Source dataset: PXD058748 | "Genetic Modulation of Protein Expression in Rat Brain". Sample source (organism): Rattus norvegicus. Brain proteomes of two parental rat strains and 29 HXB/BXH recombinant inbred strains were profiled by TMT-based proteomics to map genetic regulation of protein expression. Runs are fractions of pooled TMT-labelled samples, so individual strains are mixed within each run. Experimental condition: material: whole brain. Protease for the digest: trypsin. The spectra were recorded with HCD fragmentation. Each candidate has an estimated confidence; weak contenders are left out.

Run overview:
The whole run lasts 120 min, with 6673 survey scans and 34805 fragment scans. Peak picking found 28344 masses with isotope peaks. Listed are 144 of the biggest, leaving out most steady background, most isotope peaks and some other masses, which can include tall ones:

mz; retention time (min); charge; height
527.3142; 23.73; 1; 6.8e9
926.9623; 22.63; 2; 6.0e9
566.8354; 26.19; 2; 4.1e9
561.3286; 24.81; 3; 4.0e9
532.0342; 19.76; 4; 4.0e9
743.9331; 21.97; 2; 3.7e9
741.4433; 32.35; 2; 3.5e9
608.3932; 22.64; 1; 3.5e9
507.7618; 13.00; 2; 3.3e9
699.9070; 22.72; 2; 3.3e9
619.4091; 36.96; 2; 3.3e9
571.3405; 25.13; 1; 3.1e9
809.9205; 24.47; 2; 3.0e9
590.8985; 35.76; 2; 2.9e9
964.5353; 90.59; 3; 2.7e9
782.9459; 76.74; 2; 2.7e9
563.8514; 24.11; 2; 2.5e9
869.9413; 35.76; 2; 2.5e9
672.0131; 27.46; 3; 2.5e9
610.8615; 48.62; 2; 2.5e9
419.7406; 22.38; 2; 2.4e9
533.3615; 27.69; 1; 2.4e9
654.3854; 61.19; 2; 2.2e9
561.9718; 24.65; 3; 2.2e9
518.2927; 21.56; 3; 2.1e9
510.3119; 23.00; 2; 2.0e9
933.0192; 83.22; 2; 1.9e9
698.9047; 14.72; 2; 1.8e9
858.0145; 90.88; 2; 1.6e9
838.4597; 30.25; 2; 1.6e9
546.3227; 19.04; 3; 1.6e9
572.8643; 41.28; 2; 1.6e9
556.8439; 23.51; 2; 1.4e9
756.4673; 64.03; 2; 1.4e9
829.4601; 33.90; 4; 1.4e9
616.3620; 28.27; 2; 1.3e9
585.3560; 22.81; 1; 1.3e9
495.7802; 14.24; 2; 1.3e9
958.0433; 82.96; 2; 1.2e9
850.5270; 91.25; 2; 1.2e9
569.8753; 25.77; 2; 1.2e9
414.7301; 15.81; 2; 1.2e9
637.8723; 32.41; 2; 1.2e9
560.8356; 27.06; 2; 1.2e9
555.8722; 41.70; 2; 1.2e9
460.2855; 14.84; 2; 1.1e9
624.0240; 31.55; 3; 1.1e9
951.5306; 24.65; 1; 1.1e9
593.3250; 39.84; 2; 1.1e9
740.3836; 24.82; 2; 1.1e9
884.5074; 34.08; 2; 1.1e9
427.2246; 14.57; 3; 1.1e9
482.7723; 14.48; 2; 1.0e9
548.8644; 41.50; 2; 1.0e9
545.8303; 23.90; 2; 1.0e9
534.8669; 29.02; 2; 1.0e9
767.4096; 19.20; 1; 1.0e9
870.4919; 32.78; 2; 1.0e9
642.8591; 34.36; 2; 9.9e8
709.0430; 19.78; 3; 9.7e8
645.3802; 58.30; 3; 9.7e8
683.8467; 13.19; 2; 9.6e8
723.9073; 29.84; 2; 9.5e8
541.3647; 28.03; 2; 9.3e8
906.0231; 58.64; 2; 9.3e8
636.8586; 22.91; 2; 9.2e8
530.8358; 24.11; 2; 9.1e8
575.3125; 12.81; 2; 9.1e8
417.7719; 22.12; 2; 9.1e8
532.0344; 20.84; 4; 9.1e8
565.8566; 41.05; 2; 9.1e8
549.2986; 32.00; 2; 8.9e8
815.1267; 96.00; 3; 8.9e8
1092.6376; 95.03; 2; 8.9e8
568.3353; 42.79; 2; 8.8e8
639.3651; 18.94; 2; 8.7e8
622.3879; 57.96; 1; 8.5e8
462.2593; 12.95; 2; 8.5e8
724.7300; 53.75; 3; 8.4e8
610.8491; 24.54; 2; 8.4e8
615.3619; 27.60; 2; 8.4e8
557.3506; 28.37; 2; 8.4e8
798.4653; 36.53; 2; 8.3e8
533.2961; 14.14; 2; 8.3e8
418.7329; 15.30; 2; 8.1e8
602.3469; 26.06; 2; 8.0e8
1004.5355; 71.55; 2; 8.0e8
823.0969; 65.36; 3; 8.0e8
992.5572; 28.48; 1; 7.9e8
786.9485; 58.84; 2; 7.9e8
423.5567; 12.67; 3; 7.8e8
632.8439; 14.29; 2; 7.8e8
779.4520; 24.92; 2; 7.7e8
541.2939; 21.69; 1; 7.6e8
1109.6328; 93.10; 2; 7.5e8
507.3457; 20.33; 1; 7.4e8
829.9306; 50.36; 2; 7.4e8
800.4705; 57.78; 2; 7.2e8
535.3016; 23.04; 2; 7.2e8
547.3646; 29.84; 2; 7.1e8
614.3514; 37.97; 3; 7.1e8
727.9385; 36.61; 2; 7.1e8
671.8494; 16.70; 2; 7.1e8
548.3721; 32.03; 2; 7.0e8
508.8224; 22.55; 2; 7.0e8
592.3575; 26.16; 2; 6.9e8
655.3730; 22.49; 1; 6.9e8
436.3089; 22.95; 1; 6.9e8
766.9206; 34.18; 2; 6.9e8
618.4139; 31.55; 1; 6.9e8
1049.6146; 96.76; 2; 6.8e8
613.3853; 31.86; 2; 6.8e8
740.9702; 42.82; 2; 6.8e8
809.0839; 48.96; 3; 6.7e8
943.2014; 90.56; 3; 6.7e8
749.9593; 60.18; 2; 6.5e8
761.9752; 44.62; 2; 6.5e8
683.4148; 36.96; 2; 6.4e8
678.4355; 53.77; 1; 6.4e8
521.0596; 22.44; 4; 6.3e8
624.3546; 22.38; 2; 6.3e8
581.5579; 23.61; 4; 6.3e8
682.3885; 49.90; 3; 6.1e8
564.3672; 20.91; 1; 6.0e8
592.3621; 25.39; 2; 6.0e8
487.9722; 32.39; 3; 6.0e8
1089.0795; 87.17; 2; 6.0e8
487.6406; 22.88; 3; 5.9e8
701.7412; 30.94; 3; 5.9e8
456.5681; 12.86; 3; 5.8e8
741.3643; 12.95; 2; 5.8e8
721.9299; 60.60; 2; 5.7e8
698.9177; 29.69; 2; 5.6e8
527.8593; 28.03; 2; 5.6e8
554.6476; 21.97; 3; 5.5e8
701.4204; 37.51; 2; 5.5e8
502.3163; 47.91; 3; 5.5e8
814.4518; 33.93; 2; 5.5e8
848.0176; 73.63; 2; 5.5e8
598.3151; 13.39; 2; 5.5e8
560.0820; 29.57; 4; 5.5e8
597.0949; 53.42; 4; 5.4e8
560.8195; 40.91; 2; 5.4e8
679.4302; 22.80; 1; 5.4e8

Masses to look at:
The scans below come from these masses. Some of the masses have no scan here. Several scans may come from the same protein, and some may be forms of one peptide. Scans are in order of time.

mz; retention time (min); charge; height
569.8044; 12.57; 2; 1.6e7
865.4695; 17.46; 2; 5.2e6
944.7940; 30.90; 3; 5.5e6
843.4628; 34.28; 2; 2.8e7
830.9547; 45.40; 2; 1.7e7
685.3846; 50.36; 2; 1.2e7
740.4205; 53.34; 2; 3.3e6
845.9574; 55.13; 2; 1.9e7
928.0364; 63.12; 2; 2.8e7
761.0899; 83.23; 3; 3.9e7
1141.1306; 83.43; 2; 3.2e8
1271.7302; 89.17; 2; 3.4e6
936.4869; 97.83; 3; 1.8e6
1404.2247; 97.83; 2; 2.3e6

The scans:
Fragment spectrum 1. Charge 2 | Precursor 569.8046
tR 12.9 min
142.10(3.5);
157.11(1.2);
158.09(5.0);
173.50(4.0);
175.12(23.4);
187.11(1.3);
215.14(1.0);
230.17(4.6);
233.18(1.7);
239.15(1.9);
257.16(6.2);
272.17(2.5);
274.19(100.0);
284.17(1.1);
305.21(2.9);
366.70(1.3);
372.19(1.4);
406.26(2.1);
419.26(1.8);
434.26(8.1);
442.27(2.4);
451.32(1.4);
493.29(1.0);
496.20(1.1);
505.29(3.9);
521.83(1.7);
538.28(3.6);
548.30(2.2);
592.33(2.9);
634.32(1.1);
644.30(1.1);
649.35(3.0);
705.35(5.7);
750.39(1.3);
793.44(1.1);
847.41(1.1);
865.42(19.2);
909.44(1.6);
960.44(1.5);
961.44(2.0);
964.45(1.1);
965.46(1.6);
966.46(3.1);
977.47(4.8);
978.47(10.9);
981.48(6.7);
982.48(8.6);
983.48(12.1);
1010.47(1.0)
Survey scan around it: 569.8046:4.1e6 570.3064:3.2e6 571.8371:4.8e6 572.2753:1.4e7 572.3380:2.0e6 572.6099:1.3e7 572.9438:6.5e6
Leading candidate: (+304.21)-EASGTDVR (prob. 0.99)
Labelled peaks:
175.12: y1
274.19: y2
634.32: y6
705.35: y7
434.26: b1
505.29: b2
592.33: b3
649.35: b4
750.39: b5
865.42: b6
157.11: y1-H2O
158.09: y1-NH3
257.16: y2-NH3
372.19: y3-NH3
847.41: b6-H2O
406.26: a1
305.21: whole tag

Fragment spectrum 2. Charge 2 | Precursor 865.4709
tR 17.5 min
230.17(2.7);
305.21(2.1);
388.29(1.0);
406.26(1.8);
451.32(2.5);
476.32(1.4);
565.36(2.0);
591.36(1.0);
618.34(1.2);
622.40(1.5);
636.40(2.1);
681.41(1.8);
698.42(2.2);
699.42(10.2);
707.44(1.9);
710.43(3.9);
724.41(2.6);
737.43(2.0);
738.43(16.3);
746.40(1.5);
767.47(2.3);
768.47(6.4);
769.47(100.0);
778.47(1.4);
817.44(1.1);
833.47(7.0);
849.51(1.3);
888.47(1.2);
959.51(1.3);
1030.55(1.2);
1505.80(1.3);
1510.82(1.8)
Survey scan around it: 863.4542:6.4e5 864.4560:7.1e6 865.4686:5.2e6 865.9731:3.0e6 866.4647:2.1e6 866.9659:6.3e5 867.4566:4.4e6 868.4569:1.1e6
Leading candidate: (+304.21)-TM(+15.99)EQAAAAANK(+304.21) (prob. 0.90)
Labelled peaks:
451.32: y1
565.36: y2
636.40: y3
707.44: y4
778.47: y5
849.51: y6
406.26: b1
618.34: b3-CH4SO
746.40: b4-CH4SO
817.44: b5-CH4SO
888.47: b6-CH4SO
959.51: b7-CH4SO
1030.55: b8-CH4SO
833.47: precursor-CH4SO²⁺
305.21: whole tag

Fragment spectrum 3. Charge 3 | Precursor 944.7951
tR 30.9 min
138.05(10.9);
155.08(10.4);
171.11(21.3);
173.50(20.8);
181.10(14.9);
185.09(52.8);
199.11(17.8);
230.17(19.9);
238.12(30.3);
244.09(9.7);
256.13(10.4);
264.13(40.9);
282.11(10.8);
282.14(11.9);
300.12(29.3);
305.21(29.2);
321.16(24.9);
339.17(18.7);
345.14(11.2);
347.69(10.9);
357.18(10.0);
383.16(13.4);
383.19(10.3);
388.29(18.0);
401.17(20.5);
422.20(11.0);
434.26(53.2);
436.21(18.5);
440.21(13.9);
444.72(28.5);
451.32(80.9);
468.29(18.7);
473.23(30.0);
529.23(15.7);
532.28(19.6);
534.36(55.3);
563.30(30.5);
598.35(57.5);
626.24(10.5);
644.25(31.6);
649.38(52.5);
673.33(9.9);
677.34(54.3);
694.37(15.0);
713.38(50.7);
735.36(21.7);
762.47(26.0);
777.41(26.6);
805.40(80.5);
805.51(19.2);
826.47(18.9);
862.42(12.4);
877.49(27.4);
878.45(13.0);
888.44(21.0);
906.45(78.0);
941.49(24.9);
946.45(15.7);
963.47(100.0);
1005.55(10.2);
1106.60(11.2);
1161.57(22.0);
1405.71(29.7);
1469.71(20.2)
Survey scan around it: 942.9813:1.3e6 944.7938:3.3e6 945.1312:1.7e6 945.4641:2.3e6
Leading candidate: (+304.21)-EENQTGPTTTPSDTQDLDM(+15.99)K(+304.21) (prob. 0.99)
Labelled peaks:
451.32: y1
598.35: y2
713.38: y3
826.47: y4
941.49: y5
1469.71: y10
735.36: y10²⁺
434.26: b1
563.30: b2
677.34: b3
805.40: b4
906.45: b5
963.47: b6
1161.57: b8
534.36: y2-CH4SO
649.38: y3-CH4SO
762.47: y4-CH4SO
877.49: y5-CH4SO
1005.55: y6-CH4SO
1106.60: y7-CH4SO
1405.71: y10-CH4SO
888.44: b5-H2O
946.45: b6-NH3
777.41: a4
878.45: a5
155.08: internal-GP
171.11: internal-PT-CO
181.10: internal-PT-H2O
185.09: internal-PS
199.11: internal-PT
238.12: internal-TGP-H2O
244.09: internal-EN
256.13: internal-TGP
282.11: internal-PSD-H2O
300.12: internal-PSD
345.14: internal-DTQ
357.18: internal-QDL
401.17: internal-TPSD
529.23: internal-PSDTQ
644.25: internal-PSDTQD
305.21: whole tag

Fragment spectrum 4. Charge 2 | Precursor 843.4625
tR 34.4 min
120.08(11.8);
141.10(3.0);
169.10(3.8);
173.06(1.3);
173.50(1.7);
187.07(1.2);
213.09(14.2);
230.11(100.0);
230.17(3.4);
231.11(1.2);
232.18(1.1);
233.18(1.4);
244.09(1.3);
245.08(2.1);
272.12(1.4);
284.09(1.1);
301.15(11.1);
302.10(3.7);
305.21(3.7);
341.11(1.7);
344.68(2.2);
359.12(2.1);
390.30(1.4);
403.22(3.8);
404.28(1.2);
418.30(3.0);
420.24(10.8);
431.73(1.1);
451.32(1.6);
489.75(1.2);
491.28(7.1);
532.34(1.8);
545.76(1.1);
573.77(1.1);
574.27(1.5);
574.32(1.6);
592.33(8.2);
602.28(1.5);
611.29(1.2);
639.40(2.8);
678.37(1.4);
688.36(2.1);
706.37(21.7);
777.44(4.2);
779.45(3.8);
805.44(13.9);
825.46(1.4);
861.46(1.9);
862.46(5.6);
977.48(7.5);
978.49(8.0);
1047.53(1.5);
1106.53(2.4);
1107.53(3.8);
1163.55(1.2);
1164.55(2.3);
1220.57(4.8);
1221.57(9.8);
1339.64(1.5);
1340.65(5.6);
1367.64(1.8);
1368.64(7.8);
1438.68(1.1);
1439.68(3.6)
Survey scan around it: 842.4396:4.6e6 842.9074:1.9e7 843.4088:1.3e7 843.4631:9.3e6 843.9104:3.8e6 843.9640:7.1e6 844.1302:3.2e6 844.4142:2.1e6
Leading candidate: (+304.21)-LNVDDADSTK(+304.21) (prob. 0.90)
Labelled peaks:
451.32: y1
639.40: y3
825.46: y5
418.30: b1
532.34: b2
861.46: b5
1047.53: b7
390.30: a1
305.21: whole tag

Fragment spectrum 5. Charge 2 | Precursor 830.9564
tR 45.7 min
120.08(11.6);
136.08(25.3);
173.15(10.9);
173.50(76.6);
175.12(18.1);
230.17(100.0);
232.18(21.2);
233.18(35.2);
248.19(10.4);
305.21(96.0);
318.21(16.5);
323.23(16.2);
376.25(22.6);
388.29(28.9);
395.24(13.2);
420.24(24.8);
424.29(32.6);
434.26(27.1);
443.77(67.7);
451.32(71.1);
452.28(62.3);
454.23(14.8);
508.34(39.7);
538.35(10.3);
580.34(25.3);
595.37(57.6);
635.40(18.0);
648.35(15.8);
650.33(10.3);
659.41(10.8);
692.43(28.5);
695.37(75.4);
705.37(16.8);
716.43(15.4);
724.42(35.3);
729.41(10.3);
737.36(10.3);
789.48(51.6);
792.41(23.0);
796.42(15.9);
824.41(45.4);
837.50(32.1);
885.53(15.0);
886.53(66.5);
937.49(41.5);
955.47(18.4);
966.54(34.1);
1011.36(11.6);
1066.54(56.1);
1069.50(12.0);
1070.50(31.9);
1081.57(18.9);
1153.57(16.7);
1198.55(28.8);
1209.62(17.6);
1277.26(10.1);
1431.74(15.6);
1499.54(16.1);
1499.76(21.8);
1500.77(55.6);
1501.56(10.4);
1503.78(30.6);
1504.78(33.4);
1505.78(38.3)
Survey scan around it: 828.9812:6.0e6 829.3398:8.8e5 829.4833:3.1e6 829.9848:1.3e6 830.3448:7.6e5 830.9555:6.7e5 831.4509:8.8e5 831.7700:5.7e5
Leading candidate: (+304.21)-FQDELESGK(+304.21) (prob. 0.99)
Labelled peaks:
451.32: y1
508.34: y2
595.37: y3
724.42: y4
837.50: y5
966.54: y6
1081.57: y7
1209.62: y8
452.28: b1
580.34: b2
695.37: b3
824.41: b4
937.49: b5
1066.54: b6
1153.57: b7
424.29: a1
796.42: a4
120.08: imm(F)
305.21: whole tag

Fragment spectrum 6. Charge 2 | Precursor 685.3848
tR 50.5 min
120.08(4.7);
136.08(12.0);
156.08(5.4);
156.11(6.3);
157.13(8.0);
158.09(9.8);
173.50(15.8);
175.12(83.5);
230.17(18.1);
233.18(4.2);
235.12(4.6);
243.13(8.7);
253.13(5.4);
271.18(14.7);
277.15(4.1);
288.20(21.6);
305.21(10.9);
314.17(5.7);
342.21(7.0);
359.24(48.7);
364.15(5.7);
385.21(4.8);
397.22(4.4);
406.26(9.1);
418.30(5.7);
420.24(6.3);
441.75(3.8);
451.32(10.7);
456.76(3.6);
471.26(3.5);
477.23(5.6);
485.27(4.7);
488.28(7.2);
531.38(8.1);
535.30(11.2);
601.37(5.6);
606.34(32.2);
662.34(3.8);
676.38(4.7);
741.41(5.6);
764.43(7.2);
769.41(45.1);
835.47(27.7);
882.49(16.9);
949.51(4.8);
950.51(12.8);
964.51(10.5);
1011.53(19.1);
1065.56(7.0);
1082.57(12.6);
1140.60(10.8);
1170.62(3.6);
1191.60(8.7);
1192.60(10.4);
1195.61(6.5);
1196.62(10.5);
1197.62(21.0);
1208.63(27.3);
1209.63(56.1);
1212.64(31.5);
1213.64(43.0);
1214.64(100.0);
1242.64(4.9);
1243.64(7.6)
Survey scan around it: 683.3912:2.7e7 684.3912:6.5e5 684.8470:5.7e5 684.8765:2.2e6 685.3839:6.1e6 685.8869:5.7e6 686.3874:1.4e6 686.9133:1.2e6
Leading candidate: (+304.21)-TEAYLEAIR (prob. 0.99)
Labelled peaks:
175.12: y1
288.20: y2
359.24: y3
488.28: y4
601.37: y5
764.43: y6
835.47: y7
964.51: y8
406.26: b1
535.30: b2
606.34: b3
769.41: b4
882.49: b5
1011.53: b6
1082.57: b7
158.09: y1-NH3
271.18: y2-NH3
342.21: y3-NH3
471.26: y4-NH3
741.41: a4
676.38: precursor-H2O²⁺
243.13: internal-LE
277.15: internal-YL
314.17: internal-LEA
364.15: internal-EAY
477.23: internal-EAYL
136.08: imm(Y)
305.21: whole tag

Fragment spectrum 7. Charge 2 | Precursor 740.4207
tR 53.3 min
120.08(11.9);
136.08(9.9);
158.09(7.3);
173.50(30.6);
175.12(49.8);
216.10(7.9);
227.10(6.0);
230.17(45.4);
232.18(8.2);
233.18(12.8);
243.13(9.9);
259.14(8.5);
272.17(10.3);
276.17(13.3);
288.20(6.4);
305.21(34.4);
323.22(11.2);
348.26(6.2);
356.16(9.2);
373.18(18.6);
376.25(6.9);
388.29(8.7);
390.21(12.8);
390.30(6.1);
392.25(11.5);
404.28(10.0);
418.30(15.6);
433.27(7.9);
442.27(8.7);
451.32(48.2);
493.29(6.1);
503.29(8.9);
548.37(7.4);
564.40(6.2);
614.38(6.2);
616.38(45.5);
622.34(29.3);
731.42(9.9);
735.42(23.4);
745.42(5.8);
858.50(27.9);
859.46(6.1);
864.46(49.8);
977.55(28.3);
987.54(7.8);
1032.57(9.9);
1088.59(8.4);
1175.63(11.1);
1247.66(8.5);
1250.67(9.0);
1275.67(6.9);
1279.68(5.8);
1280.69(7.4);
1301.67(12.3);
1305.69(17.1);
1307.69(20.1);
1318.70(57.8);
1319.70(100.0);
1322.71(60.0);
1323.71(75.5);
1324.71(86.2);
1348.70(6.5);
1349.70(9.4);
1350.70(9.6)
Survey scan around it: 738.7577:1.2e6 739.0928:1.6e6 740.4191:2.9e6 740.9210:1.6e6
Leading candidate: (+304.21)-STELELLNTR (prob. 0.99)
Labelled peaks:
175.12: y1
276.17: y2
390.21: y3
503.29: y4
616.38: y5
745.42: y6
858.50: y7
987.54: y8
1088.59: y9
392.25: b1
493.29: b2
622.34: b3
735.42: b4
864.46: b5
977.55: b6
158.09: y1-NH3
259.14: y2-NH3
373.18: y3-NH3
731.42: precursor-H2O²⁺
305.21: whole tag

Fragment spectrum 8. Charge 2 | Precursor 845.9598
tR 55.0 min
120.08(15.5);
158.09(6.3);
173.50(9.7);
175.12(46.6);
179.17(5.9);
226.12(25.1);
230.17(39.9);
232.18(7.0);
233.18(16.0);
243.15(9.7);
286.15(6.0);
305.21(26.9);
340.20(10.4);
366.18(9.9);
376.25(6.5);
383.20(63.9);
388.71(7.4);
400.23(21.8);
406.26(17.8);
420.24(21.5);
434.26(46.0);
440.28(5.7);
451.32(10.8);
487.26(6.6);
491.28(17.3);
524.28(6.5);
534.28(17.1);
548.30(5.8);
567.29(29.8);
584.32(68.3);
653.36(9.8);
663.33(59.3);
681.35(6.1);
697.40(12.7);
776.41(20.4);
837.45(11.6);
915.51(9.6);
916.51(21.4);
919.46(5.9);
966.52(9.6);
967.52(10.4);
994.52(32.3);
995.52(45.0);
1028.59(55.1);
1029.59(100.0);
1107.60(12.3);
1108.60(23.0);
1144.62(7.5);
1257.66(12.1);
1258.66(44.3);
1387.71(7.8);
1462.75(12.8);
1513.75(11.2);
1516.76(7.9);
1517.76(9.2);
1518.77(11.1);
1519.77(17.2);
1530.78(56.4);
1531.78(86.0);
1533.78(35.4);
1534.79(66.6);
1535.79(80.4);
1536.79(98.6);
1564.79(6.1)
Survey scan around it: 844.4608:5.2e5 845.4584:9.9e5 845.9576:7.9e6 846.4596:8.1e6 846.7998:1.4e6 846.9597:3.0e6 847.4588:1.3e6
Leading candidate: (+304.21)-EGGDIAFIPSPQR (prob. 0.99)
Labelled peaks:
175.12: y1
400.23: y3
487.26: y4
584.32: y5
697.40: y6
915.51: y8
1028.59: y9
1257.66: y12
434.26: b1
491.28: b2
548.30: b3
663.33: b4
776.41: b5
994.52: b7
1107.60: b8
158.09: y1-NH3
286.15: y2-NH3
383.20: y3-NH3
567.29: y5-NH3
340.20: y6-H2O²⁺
406.26: a1
966.52: a7
120.08: imm(F)
305.21: whole tag
967.52: a7 M+1

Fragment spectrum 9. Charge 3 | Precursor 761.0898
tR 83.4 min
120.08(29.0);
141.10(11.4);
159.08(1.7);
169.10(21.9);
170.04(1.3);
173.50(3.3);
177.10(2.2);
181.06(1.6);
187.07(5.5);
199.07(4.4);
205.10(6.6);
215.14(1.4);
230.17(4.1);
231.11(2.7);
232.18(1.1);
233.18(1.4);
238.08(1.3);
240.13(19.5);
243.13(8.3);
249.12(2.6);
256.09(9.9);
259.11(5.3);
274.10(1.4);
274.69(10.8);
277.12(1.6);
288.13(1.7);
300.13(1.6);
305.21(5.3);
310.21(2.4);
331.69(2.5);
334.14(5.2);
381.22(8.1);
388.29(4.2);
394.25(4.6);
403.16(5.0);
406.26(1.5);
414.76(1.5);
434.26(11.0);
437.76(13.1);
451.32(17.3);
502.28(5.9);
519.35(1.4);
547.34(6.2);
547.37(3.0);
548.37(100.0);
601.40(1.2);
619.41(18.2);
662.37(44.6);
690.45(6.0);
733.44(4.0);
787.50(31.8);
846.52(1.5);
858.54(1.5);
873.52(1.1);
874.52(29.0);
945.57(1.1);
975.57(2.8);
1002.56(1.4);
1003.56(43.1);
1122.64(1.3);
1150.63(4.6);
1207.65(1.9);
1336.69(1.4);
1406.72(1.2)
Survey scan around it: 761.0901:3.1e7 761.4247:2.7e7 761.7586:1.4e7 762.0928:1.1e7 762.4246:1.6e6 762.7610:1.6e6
Leading candidate: (+304.21)-EIDVLEFGESAPAAPK(+304.21) (prob. 0.99)
Labelled peaks:
451.32: y1
548.37: y2
274.69: y2²⁺
619.41: y3
310.21: y3²⁺
690.45: y4
787.50: y5
394.25: y5²⁺
858.54: y6
945.57: y7
434.26: b1
547.34: b2
662.37: b3
874.52: b5
1003.56: b6
1150.63: b7
1207.65: b8
1336.69: b9
601.40: y3-H2O
406.26: a1
519.35: a2
846.52: a5
975.57: a6
1122.64: a7
141.10: internal-AP-CO
159.08: internal-SA
169.10: internal-AP
177.10: internal-FG-CO
187.07: internal-GE
205.10: internal-FG
215.14: internal-LE-CO
240.13: internal-APA
243.13: internal-LE
249.12: internal-EF-CO
256.09: internal-GES-H2O
259.11: internal-EF-H2O
274.10: internal-GES
277.12: internal-EF
334.14: internal-EFG
120.08: imm(F)
305.21: whole tag

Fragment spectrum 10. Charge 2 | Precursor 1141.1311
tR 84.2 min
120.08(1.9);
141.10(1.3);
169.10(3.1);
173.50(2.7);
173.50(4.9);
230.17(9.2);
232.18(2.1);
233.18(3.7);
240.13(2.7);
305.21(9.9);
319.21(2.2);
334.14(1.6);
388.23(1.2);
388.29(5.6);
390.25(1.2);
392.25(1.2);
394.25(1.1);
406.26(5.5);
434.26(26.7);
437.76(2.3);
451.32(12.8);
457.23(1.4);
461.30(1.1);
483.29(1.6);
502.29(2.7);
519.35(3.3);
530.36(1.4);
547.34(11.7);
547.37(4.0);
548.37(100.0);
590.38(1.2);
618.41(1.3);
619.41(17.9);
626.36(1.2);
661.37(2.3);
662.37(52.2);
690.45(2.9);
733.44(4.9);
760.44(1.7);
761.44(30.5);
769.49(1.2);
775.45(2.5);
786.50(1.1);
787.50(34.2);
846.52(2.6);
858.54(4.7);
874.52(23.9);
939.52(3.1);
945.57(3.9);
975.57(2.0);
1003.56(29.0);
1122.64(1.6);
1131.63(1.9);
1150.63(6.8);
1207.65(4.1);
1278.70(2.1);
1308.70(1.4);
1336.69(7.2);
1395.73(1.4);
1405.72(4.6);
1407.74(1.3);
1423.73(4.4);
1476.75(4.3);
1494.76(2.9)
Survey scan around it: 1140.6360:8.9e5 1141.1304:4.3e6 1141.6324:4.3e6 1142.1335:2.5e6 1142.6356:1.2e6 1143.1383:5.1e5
Same neutral mass as scan 9, at another charge. Shared peaks include scan 9's b9, y1, y2, y3, y4, y5, y6 and y7.
Leading candidate: (+304.21)-EIDVLEFGESAPAAPK(+304.21) (prob. 0.99)
Labelled peaks:
451.32: y1
548.37: y2
619.41: y3
690.45: y4
787.50: y5
858.54: y6
945.57: y7
1131.63: y9
1278.70: y10
1407.74: y11
434.26: b1
547.34: b2
662.37: b3
761.44: b4
874.52: b5
1003.56: b6
1150.63: b7
1207.65: b8
1336.69: b9
1423.73: b10
1494.76: b11
530.36: y2-H2O
1405.72: b10-H2O
1476.75: b11-H2O
406.26: a1
519.35: a2
733.44: a4
846.52: a5
975.57: a6
1122.64: a7
1308.70: a9
1395.73: a10
141.10: internal-AP-CO
169.10: internal-AP
240.13: internal-APA
334.14: internal-EFG
457.23: internal-DVLE
120.08: imm(F)
305.21: whole tag

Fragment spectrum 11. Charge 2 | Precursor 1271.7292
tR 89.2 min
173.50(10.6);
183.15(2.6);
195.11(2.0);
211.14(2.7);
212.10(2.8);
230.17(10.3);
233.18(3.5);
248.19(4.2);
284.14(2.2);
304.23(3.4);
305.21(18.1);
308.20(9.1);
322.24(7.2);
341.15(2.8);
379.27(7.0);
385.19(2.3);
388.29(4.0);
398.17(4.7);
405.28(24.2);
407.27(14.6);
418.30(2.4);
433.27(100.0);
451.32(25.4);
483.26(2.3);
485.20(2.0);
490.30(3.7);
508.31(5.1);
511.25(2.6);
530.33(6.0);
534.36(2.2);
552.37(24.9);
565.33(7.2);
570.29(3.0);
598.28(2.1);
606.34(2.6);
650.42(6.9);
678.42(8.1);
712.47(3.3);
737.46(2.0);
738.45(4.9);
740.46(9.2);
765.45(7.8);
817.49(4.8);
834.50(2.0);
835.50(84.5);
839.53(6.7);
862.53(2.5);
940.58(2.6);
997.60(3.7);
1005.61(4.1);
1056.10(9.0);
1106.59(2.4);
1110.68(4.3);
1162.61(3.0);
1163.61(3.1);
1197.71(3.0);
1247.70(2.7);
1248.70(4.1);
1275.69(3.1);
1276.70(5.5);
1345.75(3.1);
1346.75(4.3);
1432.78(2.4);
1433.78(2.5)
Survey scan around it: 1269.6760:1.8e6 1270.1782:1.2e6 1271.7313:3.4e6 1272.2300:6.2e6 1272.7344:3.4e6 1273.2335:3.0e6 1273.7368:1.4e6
Leading candidate: (+304.21)-QPPLVTGISPNEGIPWTK(+304.21) (prob. 0.99)
Labelled peaks:
451.32: y1
552.37: y2
738.45: y3
835.50: y4
1005.61: y6
1248.70: y8
1345.75: y9
1432.78: y10
433.27: b1
530.33: b2
740.46: b4
839.53: b5
940.58: b6
997.60: b7
1110.68: b8
1197.71: b9
534.36: y2-H2O
817.49: y4-H2O
405.28: a1
712.47: a4
183.15: internal-PL-CO
195.11: internal-PP
211.14: internal-PL
212.10: internal-PN
284.14: internal-PW
308.20: internal-PPL
341.15: internal-PNE
385.19: internal-PWT
398.17: internal-PNEG
407.27: internal-PPLV
508.31: internal-PPLVT
511.25: internal-PNEGI
565.33: internal-PPLVTG
305.21: whole tag
1346.75: y9 M+1
1433.78: y10 M+1

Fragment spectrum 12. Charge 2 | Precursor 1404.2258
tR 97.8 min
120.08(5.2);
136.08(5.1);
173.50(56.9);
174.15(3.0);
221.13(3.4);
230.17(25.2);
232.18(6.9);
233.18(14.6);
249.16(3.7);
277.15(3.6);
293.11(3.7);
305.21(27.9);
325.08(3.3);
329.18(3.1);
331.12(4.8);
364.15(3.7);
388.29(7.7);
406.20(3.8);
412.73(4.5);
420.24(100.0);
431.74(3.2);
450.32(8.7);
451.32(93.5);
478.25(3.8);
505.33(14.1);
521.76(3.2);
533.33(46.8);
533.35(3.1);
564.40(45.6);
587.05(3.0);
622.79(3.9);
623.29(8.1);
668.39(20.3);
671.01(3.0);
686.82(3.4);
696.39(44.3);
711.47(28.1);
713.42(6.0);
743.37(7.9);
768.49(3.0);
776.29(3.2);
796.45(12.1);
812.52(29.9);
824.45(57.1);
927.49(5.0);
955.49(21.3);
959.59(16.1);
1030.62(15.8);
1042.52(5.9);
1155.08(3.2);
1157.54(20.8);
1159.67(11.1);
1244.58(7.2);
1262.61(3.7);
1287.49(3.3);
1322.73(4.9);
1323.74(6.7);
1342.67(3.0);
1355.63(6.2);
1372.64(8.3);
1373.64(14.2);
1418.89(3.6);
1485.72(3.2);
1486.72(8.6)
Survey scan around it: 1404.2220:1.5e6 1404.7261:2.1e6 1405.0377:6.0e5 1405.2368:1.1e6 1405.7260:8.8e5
Leading candidate: (+304.21)-DLYQMSDSQLYEAFTFLK(+304.21) (prob. 0.99)
Labelled peaks:
451.32: y1
564.40: y2
711.47: y3
812.52: y4
959.59: y5
1030.62: y6
1159.67: y7
1322.73: y8
420.24: b1
533.33: b2
696.39: b3
824.45: b4
955.49: b5
1042.52: b6
1157.54: b7
1244.58: b8
1372.64: b9
1485.72: b10
505.33: a2
668.39: a3
796.45: a4
927.49: a5
249.16: internal-LY-CO
277.15: internal-LY
293.11: internal-YE
329.18: internal-SQL
331.12: internal-DSQ
364.15: internal-YEA
406.20: internal-LYE
120.08: imm(F)
136.08: imm(Y)
305.21: whole tag
1323.74: y8 M+1

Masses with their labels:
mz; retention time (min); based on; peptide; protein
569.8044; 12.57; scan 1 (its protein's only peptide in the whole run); (+304.21)-EASGTDVR; Spart (rests on one peptide)
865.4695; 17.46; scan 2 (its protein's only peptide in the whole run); (+304.21)-TM(+15.99)EQAAAAANK(+304.21); Snrpb2 (rests on one peptide)
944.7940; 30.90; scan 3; (+304.21)-EENQTGPTTTPSDTQDLDM(+15.99)K(+304.21); Palm
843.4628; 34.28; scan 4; (+304.21)-LNVDDADSTK(+304.21); Scg3
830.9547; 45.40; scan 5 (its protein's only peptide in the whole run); (+304.21)-FQDELESGK(+304.21); U2surp (rests on one peptide)
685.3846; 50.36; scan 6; (+304.21)-TEAYLEAIR; Scg3
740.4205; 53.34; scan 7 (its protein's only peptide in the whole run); (+304.21)-STELELLNTR; Rab11fip4 (rests on one peptide)
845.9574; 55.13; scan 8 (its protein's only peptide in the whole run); (+304.21)-EGGDIAFIPSPQR; Cacnb3 (rests on one peptide)
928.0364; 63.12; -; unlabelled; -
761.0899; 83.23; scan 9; (+304.21)-EIDVLEFGESAPAAPK(+304.21); Palm
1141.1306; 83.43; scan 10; (+304.21)-EIDVLEFGESAPAAPK(+304.21); Palm
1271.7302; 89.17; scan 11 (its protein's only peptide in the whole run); (+304.21)-QPPLVTGISPNEGIPWTK(+304.21); Exoc2 (rests on one peptide)
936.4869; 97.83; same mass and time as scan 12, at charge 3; (+304.21)-DLYQMSDSQLYEAFTFLK(+304.21); Crmp1
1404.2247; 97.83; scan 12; (+304.21)-DLYQMSDSQLYEAFTFLK(+304.21); Crmp1

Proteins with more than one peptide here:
- Scans 3, 9 and 10: 2 peptides of Paralemmin-1 (Palm, Q920Q0). These scans cover residues 94-109 and 354-373 of its 383 residues.
- Scans 4 and 6: 2 peptides of Secretogranin-3 (Scg3, P47868). These scans cover residues 106-115 and 408-416 of its 471 residues.